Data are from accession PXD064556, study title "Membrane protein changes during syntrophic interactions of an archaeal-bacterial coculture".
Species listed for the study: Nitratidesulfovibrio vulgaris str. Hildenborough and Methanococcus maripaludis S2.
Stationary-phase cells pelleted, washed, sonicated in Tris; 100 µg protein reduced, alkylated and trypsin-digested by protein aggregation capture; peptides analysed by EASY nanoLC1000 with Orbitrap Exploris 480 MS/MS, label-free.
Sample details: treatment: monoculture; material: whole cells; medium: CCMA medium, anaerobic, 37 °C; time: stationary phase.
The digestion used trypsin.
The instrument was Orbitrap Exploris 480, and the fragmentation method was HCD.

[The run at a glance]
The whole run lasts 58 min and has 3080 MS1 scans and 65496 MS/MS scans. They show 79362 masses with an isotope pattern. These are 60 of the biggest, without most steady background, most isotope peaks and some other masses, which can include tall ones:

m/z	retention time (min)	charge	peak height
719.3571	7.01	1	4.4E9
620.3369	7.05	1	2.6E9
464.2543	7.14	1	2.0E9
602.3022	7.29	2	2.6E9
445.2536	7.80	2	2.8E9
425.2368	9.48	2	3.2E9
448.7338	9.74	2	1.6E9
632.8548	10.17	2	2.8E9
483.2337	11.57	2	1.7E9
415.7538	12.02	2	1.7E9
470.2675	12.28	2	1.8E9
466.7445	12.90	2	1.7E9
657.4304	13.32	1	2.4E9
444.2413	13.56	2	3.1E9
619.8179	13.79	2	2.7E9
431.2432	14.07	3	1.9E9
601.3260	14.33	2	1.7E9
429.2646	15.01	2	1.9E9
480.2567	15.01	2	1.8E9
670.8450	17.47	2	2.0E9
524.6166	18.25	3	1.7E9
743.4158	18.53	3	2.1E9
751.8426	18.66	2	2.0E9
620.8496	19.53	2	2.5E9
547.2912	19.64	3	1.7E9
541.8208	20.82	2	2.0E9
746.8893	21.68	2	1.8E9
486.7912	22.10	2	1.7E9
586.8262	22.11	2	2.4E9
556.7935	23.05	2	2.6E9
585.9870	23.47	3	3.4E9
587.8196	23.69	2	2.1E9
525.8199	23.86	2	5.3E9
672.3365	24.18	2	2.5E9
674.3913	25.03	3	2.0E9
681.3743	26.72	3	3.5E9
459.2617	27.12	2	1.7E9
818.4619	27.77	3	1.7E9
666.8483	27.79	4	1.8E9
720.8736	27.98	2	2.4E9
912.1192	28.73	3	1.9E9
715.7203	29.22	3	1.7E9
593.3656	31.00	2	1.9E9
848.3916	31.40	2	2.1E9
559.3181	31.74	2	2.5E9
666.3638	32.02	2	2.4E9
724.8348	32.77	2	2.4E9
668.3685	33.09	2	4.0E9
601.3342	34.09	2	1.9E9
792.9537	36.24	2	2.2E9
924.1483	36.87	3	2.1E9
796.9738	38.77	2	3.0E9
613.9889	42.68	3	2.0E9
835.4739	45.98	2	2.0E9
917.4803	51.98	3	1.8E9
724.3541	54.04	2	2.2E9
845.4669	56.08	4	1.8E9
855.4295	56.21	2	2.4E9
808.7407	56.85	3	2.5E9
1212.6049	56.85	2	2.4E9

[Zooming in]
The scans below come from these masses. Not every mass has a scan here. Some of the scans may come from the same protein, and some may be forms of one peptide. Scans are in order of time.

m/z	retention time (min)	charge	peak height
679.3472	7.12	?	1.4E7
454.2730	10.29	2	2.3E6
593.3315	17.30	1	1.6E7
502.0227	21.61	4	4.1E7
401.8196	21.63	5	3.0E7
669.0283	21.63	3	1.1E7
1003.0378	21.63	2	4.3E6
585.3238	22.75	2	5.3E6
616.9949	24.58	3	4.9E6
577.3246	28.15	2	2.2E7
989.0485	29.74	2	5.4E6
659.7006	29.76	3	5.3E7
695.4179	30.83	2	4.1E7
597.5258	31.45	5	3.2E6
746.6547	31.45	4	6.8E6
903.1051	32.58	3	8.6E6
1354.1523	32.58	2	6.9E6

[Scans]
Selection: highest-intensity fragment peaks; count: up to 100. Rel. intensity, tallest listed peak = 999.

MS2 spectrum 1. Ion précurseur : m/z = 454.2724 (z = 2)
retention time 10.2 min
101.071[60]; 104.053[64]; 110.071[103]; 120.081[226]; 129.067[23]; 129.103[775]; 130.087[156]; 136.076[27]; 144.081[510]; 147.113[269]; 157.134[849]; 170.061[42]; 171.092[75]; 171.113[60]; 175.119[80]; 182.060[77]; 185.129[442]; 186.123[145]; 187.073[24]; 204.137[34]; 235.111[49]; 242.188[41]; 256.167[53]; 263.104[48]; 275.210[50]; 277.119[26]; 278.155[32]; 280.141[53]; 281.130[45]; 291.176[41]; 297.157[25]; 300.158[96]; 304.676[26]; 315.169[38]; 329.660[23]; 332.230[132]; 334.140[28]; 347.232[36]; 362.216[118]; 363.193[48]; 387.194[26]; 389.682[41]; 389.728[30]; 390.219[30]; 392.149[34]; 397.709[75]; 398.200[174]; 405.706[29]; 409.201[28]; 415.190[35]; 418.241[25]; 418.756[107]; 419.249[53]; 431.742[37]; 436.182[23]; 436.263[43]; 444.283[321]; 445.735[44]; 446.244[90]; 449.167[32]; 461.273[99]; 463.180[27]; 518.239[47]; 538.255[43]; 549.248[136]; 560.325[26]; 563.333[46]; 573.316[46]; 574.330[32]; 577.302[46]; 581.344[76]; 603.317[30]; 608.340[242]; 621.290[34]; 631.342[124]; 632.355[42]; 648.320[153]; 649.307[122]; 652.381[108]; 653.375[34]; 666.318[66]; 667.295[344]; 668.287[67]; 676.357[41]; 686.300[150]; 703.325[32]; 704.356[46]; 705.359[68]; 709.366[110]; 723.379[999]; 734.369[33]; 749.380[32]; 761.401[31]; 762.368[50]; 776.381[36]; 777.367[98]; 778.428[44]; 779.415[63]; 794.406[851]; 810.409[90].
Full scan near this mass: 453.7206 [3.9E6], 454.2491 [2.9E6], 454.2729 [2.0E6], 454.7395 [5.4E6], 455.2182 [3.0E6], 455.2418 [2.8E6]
Matched peaks: 147.113: y1+ | 347.232: y3+ | 444.283: y4+ | 581.344: y5+ | 291.176: y5++ | 652.381: y6+ | 362.216: y7++ | 418.756: y8++ | 185.129: b2+ | 256.167: b3+ | 129.103: y1-H2O+ | 130.087: y1-NH3+ | 242.188: y2-H2O+ | 563.333: y5-H2O+ | 157.134: a2+ | 280.141: int AAH | 110.071: imm. H
Match: ALAAHPSLK (prob. 99%)

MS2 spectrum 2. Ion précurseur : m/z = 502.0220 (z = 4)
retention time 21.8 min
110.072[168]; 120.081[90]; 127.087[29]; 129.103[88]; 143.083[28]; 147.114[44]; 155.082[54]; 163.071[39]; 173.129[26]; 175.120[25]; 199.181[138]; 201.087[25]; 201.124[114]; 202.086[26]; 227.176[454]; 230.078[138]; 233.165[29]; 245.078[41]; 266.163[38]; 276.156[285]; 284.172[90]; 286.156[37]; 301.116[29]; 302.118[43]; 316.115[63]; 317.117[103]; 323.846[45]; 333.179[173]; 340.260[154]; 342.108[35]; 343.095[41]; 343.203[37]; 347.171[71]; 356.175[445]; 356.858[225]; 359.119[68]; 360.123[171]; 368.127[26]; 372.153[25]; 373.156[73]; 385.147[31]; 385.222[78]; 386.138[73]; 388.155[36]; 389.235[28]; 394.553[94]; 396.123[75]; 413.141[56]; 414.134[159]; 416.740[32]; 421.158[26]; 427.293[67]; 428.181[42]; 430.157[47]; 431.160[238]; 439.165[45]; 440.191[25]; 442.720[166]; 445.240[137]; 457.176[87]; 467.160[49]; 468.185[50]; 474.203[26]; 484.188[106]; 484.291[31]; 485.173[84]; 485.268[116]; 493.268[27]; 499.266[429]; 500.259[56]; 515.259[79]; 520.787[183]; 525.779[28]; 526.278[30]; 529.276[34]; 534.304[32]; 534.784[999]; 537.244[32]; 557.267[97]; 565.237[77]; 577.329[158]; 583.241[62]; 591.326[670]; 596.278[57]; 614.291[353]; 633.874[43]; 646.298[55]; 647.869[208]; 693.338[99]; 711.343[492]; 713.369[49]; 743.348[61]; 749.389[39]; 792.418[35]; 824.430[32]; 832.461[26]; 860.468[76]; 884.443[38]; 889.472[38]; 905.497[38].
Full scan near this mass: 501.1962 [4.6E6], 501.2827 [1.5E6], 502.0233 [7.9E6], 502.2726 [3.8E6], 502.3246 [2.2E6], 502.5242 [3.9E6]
Matched peaks: 147.114: y1+ | 284.172: y2+ | 557.267: y5+ | 614.291: y6+ | 711.343: y7+ | 356.175: y7++ | 824.430: y8+ | 529.276: b4+ | 860.468: b7+ | 499.266: b8++ | 333.179: b8+++ | 534.784: b9++ | 356.858: b9+++ | 591.326: b10++ | 394.553: b10+++ | 647.869: b11++ | 129.103: y1-H2O+ | 266.163: y2-H2O+ | 596.278: y6-H2O+ | 693.338: y7-H2O+ | 347.171: y7-H2O++ | 525.779: b9-H2O++ | 127.087: int PG-CO | 155.082: int PG | 199.181: int LL-CO | 227.176: int LL | 245.078: int ED | 316.115: int EDA | 428.181: int PGGSE | 565.237: int PGGSEH | 110.072: imm. H | 120.081: imm. F | 526.278: b9-H2O++ M+1
Match: RKEDAIFHALLPGGSEHK (prob. 99%)

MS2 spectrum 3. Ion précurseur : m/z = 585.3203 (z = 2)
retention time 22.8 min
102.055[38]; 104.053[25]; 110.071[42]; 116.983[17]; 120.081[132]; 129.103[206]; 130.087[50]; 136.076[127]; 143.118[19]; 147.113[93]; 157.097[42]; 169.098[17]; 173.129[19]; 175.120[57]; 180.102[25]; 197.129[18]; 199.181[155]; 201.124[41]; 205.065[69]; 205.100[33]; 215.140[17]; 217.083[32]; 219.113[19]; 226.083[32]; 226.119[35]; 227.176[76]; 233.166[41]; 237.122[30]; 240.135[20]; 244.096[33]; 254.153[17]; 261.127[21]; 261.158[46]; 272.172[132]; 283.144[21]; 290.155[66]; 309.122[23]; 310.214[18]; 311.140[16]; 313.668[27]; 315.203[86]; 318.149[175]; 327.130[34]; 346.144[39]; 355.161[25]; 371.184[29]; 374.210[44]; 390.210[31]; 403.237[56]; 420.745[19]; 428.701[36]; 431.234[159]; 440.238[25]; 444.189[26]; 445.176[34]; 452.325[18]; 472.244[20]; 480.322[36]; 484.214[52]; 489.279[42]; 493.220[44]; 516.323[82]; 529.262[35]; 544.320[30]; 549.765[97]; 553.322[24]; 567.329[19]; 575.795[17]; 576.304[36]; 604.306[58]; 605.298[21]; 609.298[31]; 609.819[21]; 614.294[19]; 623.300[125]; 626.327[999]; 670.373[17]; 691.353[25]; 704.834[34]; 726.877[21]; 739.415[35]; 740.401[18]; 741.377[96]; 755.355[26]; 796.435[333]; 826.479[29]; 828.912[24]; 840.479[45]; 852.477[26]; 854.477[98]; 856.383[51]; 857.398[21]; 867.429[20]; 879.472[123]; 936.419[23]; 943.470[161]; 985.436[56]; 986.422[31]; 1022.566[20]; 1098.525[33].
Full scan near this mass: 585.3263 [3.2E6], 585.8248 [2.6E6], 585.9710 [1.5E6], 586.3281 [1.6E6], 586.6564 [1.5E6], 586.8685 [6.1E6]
Matched peaks: 175.120: y1+ | 272.172: y2+ | 626.327: y5+ | 313.668: y5++ | 739.415: y6+ | 796.435: y7+ | 943.470: y8+ | 472.244: y8++ | 227.176: b2+ | 374.210: b3+ | 431.234: b4+ | 544.320: b5+ | 609.298: y5-NH3+ | 390.210: y7-NH3++ | 879.472: y8-CH4SO+ | 440.238: y8-CH4SO++ | 310.214: b3-CH4SO+ | 480.322: b5-CH4SO+ | 199.181: a2+ | 403.237: a4+ | 516.323: a5+ | 553.322: p-CH4SO++ | 205.065: int M(+15.99)G | 226.119: int PQ | 261.127: int LM(+15.99) | 318.149: int LM(+15.99)G | 355.161: int PQE | 102.055: imm. E | 104.053: imm. M
Match: LLM(+15.99)GIPQEPR (prob. 50%) / ILM(+15.99)GLPQEPR (prob. 50%)

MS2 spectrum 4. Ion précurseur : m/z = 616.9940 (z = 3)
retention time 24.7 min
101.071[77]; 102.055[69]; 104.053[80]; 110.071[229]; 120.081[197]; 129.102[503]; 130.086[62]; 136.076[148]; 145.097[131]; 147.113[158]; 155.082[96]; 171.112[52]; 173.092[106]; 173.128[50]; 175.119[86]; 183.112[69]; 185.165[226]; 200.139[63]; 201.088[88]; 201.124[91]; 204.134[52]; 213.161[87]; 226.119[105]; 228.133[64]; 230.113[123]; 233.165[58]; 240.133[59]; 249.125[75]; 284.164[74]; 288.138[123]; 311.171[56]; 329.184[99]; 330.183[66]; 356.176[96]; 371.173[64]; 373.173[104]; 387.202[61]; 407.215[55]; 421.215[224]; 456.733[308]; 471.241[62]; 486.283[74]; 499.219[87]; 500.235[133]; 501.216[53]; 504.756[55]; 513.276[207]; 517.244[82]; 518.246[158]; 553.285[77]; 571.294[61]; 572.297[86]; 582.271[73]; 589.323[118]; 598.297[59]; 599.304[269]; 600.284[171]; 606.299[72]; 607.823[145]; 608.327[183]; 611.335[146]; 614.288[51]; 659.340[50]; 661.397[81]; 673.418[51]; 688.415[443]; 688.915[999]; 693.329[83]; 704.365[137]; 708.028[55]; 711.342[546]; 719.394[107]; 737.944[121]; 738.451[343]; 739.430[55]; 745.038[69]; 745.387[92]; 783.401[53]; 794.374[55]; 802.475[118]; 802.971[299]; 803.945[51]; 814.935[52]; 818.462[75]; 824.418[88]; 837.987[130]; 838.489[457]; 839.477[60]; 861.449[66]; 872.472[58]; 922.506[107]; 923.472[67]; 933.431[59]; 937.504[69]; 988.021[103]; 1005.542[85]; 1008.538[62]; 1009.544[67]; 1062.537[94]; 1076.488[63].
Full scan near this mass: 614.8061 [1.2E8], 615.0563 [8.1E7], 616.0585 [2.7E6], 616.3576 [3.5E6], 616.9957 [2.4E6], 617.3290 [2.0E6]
Compared with scan 2, this peptide measures about 156.10 Da lighter. The peaks in common include scan 2's y1+, y6+, y7+, y7++ and y8+. Shifted by that mass, divided by the ion's charge: that scan's b4+ to 373.173 (b3+ here), b7+ to 704.365 (b6+ here), b8++ to 421.215 (b7++ here), b9++ to 456.733 (b8++ here), b10++ to 513.276 (b9++ here).
Matched peaks: 147.113: y1+ | 614.288: y6+ | 711.342: y7+ | 356.176: y7++ | 824.418: y8+ | 937.504: y9+ | 1008.538: y10+ | 373.173: b3+ | 704.365: b6+ | 421.215: b7++ | 456.733: b8++ | 513.276: b9++ | 783.401: b15++ | 129.102: y1-H2O+ | 130.086: y1-NH3+ | 693.329: y7-H2O+ | 240.133: b2-H2O+ | 504.756: b9-NH3++ | 102.055: imm. E | 110.071: imm. H | 120.081: imm. F | 1009.544: y10+ M+1
Match: KEDAIFHALLPGGSEHK (prob. 99%)

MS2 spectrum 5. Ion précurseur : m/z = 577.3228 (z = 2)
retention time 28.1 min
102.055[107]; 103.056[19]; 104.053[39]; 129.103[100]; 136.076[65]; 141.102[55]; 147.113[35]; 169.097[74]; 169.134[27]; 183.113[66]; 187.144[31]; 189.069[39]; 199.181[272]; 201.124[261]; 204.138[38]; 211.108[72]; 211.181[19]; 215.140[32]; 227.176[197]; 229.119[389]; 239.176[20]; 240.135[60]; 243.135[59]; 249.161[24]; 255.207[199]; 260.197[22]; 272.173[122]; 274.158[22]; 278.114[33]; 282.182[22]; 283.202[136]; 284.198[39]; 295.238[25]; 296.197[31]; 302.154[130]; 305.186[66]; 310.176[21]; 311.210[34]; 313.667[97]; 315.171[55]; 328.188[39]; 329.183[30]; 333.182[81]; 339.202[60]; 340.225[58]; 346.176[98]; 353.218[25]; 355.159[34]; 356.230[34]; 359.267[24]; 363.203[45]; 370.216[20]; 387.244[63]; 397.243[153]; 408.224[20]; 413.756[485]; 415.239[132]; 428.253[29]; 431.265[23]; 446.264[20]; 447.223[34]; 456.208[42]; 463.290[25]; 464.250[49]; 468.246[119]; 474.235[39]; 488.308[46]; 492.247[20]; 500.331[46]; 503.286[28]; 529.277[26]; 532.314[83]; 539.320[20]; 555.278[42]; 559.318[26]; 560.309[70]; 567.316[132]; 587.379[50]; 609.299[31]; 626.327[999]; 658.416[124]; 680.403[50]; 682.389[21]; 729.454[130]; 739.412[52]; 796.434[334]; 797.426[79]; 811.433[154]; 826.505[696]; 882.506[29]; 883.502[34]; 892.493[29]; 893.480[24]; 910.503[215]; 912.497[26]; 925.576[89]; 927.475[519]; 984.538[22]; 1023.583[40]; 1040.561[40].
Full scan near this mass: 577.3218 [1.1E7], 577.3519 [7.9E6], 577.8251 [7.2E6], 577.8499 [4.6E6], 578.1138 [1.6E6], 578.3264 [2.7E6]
Matched peaks: 272.173: y2+ | 529.277: y4+ | 626.327: y5+ | 313.667: y5++ | 739.412: y6+ | 796.434: y7+ | 927.475: y8+ | 1040.561: y9+ | 227.176: b2+ | 415.239: b4+ | 609.299: y5-NH3+ | 199.181: a2+ | 387.244: a4+ | 302.154: int LMG | 339.202: int IPQ | 468.246: int IPQE | 102.055: imm. E | 104.053: imm. M
Match: LLMGIPQEPR (prob. 50%) / ILMGLPQEPR (prob. 50%)
Probably mixed in: EVVPAAVEVLK (2+), giving 147.113: y1+ | 229.119: b2+ | 260.197: y2+ | 328.188: b3+ | 359.267: y3+ | 488.308: y4+ | 567.316: b6+ | 587.379: y5+ | 658.416: y6+ | 729.454: y7+ | 826.505: y8+ | 925.576: y9+

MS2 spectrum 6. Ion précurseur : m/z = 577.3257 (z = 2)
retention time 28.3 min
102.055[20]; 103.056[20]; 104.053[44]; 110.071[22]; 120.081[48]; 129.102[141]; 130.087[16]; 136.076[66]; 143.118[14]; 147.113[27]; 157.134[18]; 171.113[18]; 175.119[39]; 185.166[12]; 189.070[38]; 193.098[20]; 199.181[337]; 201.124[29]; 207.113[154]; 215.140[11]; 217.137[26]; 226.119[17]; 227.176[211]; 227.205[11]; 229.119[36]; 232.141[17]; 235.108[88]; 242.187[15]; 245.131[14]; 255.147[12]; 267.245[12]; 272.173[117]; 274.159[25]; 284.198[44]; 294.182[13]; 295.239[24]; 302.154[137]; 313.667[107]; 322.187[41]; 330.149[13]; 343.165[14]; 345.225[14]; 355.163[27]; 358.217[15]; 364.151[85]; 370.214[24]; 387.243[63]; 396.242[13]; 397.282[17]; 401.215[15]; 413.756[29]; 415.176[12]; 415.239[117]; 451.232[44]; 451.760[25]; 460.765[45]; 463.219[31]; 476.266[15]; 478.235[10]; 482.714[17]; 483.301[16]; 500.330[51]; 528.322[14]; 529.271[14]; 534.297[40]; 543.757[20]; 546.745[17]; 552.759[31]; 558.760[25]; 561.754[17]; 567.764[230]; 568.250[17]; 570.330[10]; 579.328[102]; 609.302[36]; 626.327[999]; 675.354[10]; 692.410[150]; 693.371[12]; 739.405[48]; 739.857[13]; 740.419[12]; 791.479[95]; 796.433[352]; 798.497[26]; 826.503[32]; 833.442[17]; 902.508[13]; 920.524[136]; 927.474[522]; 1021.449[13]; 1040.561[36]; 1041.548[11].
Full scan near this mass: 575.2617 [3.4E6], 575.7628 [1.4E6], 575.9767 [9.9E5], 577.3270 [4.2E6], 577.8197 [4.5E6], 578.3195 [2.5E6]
Matched peaks: 175.119: y1+ | 272.173: y2+ | 401.215: y3+ | 529.271: y4+ | 626.327: y5+ | 313.667: y5++ | 739.405: y6+ | 796.433: y7+ | 927.474: y8+ | 1040.561: y9+ | 227.176: b2+ | 358.217: b3+ | 415.239: b4+ | 528.322: b5+ | 255.147: y2-NH3+ | 609.302: y5-NH3+ | 199.181: a2+ | 387.243: a4+ | 500.330: a5+ | 143.118: int GI-CO | 171.113: int GI | 189.070: int MG | 217.137: int LM-CO | 226.119: int PQ | 245.131: int LM | 302.154: int LMG | 355.163: int PQE | 102.055: imm. E | 104.053: imm. M
Match: LLMGIPQEPR (prob. 50%) / ILMGLPQEPR (prob. 50%)

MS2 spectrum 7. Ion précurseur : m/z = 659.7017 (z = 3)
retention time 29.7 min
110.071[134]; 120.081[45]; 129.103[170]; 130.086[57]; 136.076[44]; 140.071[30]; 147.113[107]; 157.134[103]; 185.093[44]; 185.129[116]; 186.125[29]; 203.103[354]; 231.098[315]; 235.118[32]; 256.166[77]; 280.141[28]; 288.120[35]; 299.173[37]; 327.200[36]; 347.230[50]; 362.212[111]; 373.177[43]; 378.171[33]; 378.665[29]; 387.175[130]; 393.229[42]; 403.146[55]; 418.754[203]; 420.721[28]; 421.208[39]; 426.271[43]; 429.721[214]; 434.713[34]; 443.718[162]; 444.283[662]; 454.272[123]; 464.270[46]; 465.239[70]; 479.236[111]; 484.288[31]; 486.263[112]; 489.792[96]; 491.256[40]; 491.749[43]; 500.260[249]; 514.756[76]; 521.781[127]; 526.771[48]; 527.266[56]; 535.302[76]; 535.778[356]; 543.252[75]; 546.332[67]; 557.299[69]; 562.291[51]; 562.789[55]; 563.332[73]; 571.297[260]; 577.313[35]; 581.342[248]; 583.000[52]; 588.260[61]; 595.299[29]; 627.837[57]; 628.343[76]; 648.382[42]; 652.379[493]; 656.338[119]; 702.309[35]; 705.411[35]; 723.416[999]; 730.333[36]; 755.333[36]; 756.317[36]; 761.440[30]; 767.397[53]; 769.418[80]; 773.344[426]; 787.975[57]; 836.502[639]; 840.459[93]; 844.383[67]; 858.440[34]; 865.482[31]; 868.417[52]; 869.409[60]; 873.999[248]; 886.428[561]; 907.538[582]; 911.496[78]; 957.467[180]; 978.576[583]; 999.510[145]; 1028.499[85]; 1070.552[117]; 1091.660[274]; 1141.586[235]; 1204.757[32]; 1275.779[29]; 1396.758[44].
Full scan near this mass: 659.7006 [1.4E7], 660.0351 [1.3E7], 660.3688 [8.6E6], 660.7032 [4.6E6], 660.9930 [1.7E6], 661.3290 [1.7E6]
Compared with scan 1, the neutral mass is about 1069.55 Da heavier. The peaks in common include scan 1's y1+, y3+, y4+, y5+, y6+, y7++ and y8++.
Matched peaks: 147.113: y1+ | 347.230: y3+ | 444.283: y4+ | 581.342: y5+ | 652.379: y6+ | 723.416: y7+ | 362.212: y7++ | 836.502: y8+ | 418.754: y8++ | 907.538: y9+ | 454.272: y9++ | 978.576: y10+ | 489.792: y10++ | 1091.660: y11+ | 546.332: y11++ | 1275.779: y13+ | 787.975: y16++ | 873.999: y18++ | 583.000: y18+++ | 231.098: b2+ | 288.120: b3+ | 403.146: b4+ | 588.260: b6+ | 702.309: b7+ | 773.344: b8+ | 387.175: b8++ | 886.428: b9+ | 443.718: b9++ | 999.510: b10+ | 500.260: b10++ | 1070.552: b11+ | 535.778: b11++ | 1141.586: b12+ | 571.297: b12++ | 627.837: b13++ | 1396.758: b15+ | 129.103: y1-H2O+ | 130.086: y1-NH3+ | 426.271: y4-H2O+ | 563.332: y5-H2O+ | 705.411: y7-H2O+ | 865.482: y18-NH3++ | 755.333: b8-H2O+ | 756.317: b8-NH3+ | 378.171: b8-H2O++ | 378.665: b8-NH3++ | 868.417: b9-H2O+ | 869.409: b9-NH3+ | 434.713: b9-H2O++ | 491.256: b10-H2O++ | 491.749: b10-NH3++ | 526.771: b11-H2O++ | 527.266: b11-NH3++ | 562.291: b12-H2O++ | 562.789: b12-NH3++ | 203.103: a2+ | 157.134: int AI-CO | 185.093: int PS | 185.129: int AI | 186.125: int GK | 235.118: int HP | 256.166: int LAA | 280.141: int AAH | 299.173: int NAI | 327.200: int AALA | 110.071: imm. H | 628.343: b13++ M+1
Match: TEGDGKNAILAALAAHPSLK (prob. 99%)

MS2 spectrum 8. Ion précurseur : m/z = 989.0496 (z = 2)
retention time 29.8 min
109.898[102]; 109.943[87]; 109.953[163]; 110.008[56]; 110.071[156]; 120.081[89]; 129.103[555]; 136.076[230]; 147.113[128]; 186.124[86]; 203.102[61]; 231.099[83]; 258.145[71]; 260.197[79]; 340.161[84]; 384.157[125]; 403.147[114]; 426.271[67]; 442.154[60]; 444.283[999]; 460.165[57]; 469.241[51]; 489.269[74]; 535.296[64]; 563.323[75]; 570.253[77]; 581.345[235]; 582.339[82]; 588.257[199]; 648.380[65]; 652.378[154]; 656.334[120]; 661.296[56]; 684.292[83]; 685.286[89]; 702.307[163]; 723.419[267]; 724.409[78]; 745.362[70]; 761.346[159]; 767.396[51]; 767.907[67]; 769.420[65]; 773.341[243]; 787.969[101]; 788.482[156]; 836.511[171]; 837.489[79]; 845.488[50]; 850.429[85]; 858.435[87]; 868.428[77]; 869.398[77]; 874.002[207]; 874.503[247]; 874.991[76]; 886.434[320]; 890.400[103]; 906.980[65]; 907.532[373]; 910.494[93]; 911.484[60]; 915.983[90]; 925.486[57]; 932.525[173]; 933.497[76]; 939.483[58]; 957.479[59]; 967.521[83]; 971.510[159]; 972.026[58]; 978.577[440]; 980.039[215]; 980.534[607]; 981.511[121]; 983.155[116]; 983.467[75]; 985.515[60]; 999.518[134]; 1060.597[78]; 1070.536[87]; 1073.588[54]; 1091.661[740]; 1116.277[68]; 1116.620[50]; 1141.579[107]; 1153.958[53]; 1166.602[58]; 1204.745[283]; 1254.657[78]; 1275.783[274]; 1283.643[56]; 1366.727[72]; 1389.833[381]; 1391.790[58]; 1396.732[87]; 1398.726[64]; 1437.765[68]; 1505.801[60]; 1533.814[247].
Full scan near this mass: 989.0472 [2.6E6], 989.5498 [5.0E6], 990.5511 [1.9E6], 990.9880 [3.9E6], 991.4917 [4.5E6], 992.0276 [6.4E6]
Same neutral mass as scan 7, at another charge and at about the same time. Recurring here: scan 7's y7+, y8+, y9+, y10+, y11+, y13+, y16++ and y18++.
Matched peaks: 147.113: y1+ | 260.197: y2+ | 444.283: y4+ | 581.345: y5+ | 652.378: y6+ | 723.419: y7+ | 836.511: y8+ | 907.532: y9+ | 978.577: y10+ | 1091.661: y11+ | 1204.745: y12+ | 1275.783: y13+ | 1389.833: y14+ | 787.969: y16++ | 845.488: y17++ | 874.002: y18++ | 231.099: b2+ | 403.147: b4+ | 460.165: b5+ | 588.257: b6+ | 702.307: b7+ | 773.341: b8+ | 886.434: b9+ | 999.518: b10+ | 1070.536: b11+ | 1141.579: b12+ | 1254.657: b13+ | 1396.732: b15+ | 1533.814: b16+ | 767.396: b16++ | 915.983: b19++ | 129.103: y1-H2O+ | 426.271: y4-H2O+ | 563.323: y5-H2O+ | 442.154: b5-H2O+ | 570.253: b6-H2O+ | 684.292: b7-H2O+ | 685.286: b7-NH3+ | 868.428: b9-H2O+ | 869.398: b9-NH3+ | 981.511: b10-H2O+ | 850.429: b18-H2O++ | 906.980: b19-H2O++ | 203.102: a2+ | 858.435: a9+ | 1505.801: a16+ | 980.039: p-H2O++ | 980.534: p-NH3++ | 186.124: int GK | 110.071: imm. H | 874.503: y18++ M+1
Match: TEGDGKNAILAALAAHPSLK (prob. 99%)

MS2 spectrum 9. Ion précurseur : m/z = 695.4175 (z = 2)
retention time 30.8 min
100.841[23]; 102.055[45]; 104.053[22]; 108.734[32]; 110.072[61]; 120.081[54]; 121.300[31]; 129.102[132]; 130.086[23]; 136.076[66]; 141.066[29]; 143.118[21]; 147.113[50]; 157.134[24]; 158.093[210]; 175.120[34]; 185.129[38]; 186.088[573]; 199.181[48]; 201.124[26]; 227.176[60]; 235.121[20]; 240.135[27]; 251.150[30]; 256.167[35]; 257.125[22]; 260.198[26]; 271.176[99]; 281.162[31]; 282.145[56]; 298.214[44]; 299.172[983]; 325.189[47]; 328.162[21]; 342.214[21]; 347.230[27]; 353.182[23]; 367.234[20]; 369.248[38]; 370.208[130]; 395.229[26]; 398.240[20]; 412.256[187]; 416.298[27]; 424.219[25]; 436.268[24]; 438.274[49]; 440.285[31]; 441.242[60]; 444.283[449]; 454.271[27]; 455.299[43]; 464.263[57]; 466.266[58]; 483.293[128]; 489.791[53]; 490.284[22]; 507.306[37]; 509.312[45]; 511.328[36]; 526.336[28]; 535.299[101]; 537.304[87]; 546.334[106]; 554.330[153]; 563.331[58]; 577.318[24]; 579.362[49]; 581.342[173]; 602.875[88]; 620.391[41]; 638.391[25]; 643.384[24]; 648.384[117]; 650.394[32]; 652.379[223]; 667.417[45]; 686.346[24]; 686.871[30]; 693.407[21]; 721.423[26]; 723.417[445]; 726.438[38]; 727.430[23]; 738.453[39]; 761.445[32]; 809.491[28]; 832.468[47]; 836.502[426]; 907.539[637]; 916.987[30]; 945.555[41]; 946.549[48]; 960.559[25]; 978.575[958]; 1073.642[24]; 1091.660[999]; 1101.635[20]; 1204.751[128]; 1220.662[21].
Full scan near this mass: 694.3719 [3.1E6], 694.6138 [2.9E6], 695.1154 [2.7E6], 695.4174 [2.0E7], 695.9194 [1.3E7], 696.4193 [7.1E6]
Relative to scan 1, the neutral mass is about 482.29 Da heavier. Recurring here: that scan's y1+, y3+, y4+, y5+ and y6+. Shifted by that mass: that scan's b2+ to 667.417 (b7+ here), b3+ to 738.453 (b8+ here).
Matched peaks: 147.113: y1+ | 260.198: y2+ | 347.230: y3+ | 444.283: y4+ | 581.342: y5+ | 652.379: y6+ | 723.417: y7+ | 836.502: y8+ | 907.539: y9+ | 454.271: y9++ | 978.575: y10+ | 489.791: y10++ | 1091.660: y11+ | 546.334: y11++ | 1204.751: y12+ | 602.875: y12++ | 638.391: y13++ | 186.088: b2+ | 299.172: b3+ | 412.256: b4+ | 483.293: b5+ | 554.330: b6+ | 667.417: b7+ | 738.453: b8+ | 809.491: b9+ | 946.549: b10+ | 129.102: y1-H2O+ | 130.086: y1-NH3+ | 563.331: y5-H2O+ | 960.559: y10-H2O+ | 1073.642: y11-H2O+ | 281.162: b3-H2O+ | 282.145: b3-NH3+ | 395.229: b4-NH3+ | 466.266: b5-NH3+ | 537.304: b6-NH3+ | 650.394: b7-NH3+ | 721.423: b8-NH3+ | 158.093: a2+ | 271.176: a3+ | 455.299: a5+ | 526.336: a6+ | 157.134: int AI-CO | 185.129: int AI | 199.181: int IL-CO | 201.124: int SL | 227.176: int IL | 235.121: int HP | 256.167: int LAA | 298.214: int AIL | 369.248: int AILA | 110.072: imm. H
Match: NAILAALAAHPSLK (prob. 99%)

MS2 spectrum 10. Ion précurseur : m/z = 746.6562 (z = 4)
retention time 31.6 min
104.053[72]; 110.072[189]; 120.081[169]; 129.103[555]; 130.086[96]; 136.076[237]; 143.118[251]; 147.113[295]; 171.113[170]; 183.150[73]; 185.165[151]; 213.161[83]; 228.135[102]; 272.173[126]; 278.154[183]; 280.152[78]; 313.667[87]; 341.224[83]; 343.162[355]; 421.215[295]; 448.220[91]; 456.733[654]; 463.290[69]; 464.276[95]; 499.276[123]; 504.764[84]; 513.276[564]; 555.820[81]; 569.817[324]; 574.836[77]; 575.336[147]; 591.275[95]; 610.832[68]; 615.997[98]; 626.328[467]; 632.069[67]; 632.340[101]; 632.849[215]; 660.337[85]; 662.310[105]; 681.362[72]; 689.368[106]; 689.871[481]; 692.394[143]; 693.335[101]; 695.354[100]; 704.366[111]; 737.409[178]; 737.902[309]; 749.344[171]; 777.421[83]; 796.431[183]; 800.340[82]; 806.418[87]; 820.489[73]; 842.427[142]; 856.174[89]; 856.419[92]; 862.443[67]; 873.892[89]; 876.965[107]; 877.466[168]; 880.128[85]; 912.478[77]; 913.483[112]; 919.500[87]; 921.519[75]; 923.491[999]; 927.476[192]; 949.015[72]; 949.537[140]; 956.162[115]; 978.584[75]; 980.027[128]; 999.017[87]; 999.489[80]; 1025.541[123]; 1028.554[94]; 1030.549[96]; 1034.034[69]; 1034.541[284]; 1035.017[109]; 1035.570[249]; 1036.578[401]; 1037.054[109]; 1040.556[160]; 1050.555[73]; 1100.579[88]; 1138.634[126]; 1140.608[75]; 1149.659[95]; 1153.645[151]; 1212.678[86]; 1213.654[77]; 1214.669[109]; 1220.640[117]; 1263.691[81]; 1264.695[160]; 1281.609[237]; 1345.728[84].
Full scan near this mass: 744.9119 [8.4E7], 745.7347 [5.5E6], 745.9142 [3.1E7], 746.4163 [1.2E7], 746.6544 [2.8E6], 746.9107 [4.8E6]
Relative to scan 4, the neutral mass is about 1134.64 Da heavier. Shared peaks include scan 4's b6+, b7++, b8++ and b9++. Shifted by that mass, divided by the ion's charge: scan 4's y7++ to 923.491 (y17++ here).
Matched peaks: 272.173: y2+ | 626.328: y5+ | 313.667: y5++ | 796.431: y7+ | 927.476: y8+ | 1040.556: y9+ | 1153.645: y10+ | 923.491: y17++ | 615.997: y17+++ | 980.027: y18++ | 1036.578: y19++ | 1140.608: y21++ | 704.366: b6+ | 421.215: b7++ | 456.733: b8++ | 1025.541: b9+ | 513.276: b9++ | 1138.634: b10+ | 569.817: b10++ | 1264.695: y11-NH3+ | 632.849: y11-NH3++ | 448.220: b8-NH3++ | 504.764: b9-NH3++ | 104.053: imm. M | 110.072: imm. H | 120.081: imm. F
Match: KEDAIFHALLPGGSEHKLLMGIPQEPR (prob. 90%)

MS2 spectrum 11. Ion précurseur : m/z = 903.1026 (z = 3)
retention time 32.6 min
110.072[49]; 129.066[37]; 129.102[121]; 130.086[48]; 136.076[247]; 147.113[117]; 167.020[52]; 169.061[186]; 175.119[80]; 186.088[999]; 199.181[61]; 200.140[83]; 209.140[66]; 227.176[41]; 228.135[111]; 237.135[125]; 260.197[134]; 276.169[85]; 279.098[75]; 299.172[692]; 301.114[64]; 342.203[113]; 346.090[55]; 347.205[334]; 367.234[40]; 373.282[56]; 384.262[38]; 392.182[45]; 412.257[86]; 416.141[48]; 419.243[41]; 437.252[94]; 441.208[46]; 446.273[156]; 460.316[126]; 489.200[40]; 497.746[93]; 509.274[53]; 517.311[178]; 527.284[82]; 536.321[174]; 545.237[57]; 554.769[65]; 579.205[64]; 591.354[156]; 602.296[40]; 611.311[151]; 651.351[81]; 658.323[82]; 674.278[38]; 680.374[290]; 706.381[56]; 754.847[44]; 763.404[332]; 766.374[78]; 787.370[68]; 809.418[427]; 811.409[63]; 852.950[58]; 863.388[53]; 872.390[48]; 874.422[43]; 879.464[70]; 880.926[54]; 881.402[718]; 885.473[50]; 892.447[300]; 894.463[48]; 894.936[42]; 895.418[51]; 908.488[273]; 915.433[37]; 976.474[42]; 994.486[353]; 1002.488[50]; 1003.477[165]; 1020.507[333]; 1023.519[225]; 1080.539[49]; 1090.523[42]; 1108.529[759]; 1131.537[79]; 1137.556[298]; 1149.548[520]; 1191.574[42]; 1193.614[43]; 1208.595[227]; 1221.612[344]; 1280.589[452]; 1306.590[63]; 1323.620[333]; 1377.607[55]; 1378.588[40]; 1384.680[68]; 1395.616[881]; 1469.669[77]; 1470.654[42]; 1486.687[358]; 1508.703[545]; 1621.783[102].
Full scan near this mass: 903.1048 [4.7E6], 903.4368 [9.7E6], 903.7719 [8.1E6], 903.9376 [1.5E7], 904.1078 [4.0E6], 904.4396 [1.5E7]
Matched peaks: 175.119: y1+ | 276.169: y2+ | 347.205: y3+ | 446.273: y4+ | 517.311: y5+ | 680.374: y6+ | 809.418: y7+ | 908.488: y8+ | 1023.519: y9+ | 1137.556: y10+ | 1208.595: y11+ | 1323.620: y12+ | 1486.687: y13+ | 237.135: b2+ | 437.252: b4+ | 536.321: b5+ | 651.351: b6+ | 766.374: b7+ | 881.402: b8+ | 441.208: b8++ | 994.486: b9+ | 497.746: b9++ | 1108.529: b10+ | 554.769: b10++ | 1221.612: b11+ | 611.311: b11++ | 1384.680: b12+ | 1191.574: y11-NH3+ | 1306.590: y12-NH3+ | 1469.669: y13-NH3+ | 419.243: b4-H2O+ | 863.388: b8-H2O+ | 976.474: b9-H2O+ | 1090.523: b10-H2O+ | 209.140: a2+ | 1080.539: a10+ | 1193.614: a11+ | 200.140: int IN-CO | 228.135: int IN | 279.098: int YD | 301.114: int DAN | 346.090: int DDD | 392.182: int IYD | 416.141: int DAND | 110.072: imm. H | 136.076: imm. Y
Match: HVTVVDDDINIYDANDVEYAVATR (prob. 99%)
Probably mixed in: GQILDMEQEGDMSIIK (2+), giving 147.113: y1+ | 186.088: b2+ | 260.197: y2+ | 299.172: b3+ | 373.282: y3+ | 412.257: b4+ | 460.316: y4+ | 527.284: b5+ | 591.354: y5+ | 658.323: b6+ | 706.381: y6+ | 763.404: y7+ | 787.370: b7+ | 892.447: y8+ | 915.433: b8+ | 1020.507: y9+ | 1149.548: y10+ | 1280.589: y11+ | 1395.616: y12+ | 1508.703: y13+ | 1621.783: y14+

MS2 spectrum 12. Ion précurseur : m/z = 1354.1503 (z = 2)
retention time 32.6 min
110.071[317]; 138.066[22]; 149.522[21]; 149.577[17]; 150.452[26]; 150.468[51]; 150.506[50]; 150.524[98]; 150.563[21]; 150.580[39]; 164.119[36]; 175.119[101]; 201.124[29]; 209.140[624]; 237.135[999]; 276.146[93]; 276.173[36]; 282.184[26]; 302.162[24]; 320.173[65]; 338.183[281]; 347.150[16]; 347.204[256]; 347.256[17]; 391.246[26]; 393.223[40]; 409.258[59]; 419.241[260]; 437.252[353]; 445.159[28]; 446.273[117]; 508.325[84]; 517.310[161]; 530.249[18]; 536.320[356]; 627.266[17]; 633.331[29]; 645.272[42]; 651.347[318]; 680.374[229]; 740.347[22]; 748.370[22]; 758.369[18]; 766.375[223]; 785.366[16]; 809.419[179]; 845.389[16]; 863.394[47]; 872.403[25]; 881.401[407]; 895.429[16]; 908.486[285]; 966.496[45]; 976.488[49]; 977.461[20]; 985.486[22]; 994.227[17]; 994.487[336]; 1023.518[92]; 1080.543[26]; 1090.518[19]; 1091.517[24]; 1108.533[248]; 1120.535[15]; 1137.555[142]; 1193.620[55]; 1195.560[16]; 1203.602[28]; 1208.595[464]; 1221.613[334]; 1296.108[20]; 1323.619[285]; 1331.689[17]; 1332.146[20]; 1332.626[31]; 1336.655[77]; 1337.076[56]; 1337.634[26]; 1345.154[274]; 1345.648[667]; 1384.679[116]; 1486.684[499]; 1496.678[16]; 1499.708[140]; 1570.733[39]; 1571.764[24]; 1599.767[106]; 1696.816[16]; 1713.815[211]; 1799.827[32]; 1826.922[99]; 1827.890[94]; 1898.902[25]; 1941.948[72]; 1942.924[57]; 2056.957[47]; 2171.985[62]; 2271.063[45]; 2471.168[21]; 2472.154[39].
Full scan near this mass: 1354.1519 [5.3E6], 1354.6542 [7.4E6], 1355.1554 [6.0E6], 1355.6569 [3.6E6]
Same neutral mass as scan 11, at another charge and at about the same time. Recurring here: that scan's y6+, y7+, y8+, y9+, y10+, y11+, y12+ and y13+.
Matched peaks: 175.119: y1+ | 347.204: y3+ | 446.273: y4+ | 517.310: y5+ | 680.374: y6+ | 809.419: y7+ | 908.486: y8+ | 1023.518: y9+ | 1137.555: y10+ | 1208.595: y11+ | 1323.619: y12+ | 1486.684: y13+ | 1599.767: y14+ | 1713.815: y15+ | 2056.957: y18+ | 2171.985: y19+ | 2271.063: y20+ | 2471.168: y22+ | 237.135: b2+ | 338.183: b3+ | 437.252: b4+ | 536.320: b5+ | 651.347: b6+ | 766.375: b7+ | 881.401: b8+ | 994.487: b9+ | 1108.533: b10+ | 1221.613: b11+ | 1384.679: b12+ | 1499.708: b13+ | 1570.733: b14+ | 1799.827: b16+ | 1120.535: y10-NH3+ | 320.173: b3-H2O+ | 419.241: b4-H2O+ | 633.331: b6-H2O+ | 748.370: b7-H2O+ | 863.394: b8-H2O+ | 1090.518: b10-H2O+ | 1203.602: b11-H2O+ | 209.140: a2+ | 409.258: a4+ | 508.325: a5+ | 966.496: a9+ | 1193.620: a11+ | 1345.154: p-H2O++ | 1345.648: p-NH3++ | 201.124: int VT | 445.159: int VDDD | 110.071: imm. H | 1091.517: b10-H2O+ M+1 | 2472.154: y22+ M+1
Match: HVTVVDDDINIYDANDVEYAVATR (prob. 99%)

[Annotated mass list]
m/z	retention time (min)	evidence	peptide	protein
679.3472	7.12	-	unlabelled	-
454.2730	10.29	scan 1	ALAAHPSLK	Anhydromevalonate phosphate decarboxylase (Q6LXR1)
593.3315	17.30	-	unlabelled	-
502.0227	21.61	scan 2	RKEDAIFHALLPGGSEHK	Anhydromevalonate phosphate decarboxylase (Q6LXR1)
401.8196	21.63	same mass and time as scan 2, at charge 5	RKEDAIFHALLPGGSEHK	Anhydromevalonate phosphate decarboxylase (Q6LXR1)
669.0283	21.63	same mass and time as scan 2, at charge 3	RKEDAIFHALLPGGSEHK	Anhydromevalonate phosphate decarboxylase (Q6LXR1)
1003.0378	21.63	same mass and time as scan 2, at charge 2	RKEDAIFHALLPGGSEHK	Anhydromevalonate phosphate decarboxylase (Q6LXR1)
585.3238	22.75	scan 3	LLM(+15.99)GIPQEPR (I or L uncertain)	Anhydromevalonate phosphate decarboxylase (Q6LXR1)
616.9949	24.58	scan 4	KEDAIFHALLPGGSEHK	Anhydromevalonate phosphate decarboxylase (Q6LXR1)
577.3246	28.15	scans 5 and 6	LLMGIPQEPR (I or L uncertain)	Anhydromevalonate phosphate decarboxylase (Q6LXR1)
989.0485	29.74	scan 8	TEGDGKNAILAALAAHPSLK	Anhydromevalonate phosphate decarboxylase (Q6LXR1)
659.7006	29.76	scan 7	TEGDGKNAILAALAAHPSLK	Anhydromevalonate phosphate decarboxylase (Q6LXR1)
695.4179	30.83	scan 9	NAILAALAAHPSLK	Anhydromevalonate phosphate decarboxylase (Q6LXR1)
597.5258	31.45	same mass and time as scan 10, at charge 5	KEDAIFHALLPGGSEHKLLMGIPQEPR	Anhydromevalonate phosphate decarboxylase (Q6LXR1)
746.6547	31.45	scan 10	KEDAIFHALLPGGSEHKLLMGIPQEPR	Anhydromevalonate phosphate decarboxylase (Q6LXR1)
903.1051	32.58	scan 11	HVTVVDDDINIYDANDVEYAVATR	Anhydromevalonate phosphate decarboxylase (Q6LXR1)
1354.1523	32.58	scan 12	HVTVVDDDINIYDANDVEYAVATR	Anhydromevalonate phosphate decarboxylase (Q6LXR1)

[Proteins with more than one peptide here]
- Scans 1, 2, 3, 4, 5, 6, 7, 8, 9, 10, 11 and 12: 8 peptides of Anhydromevalonate phosphate decarboxylase (MMP1288, Q6LXR1). These scans cover residues 263-290 and 325-368 of its 425 residues.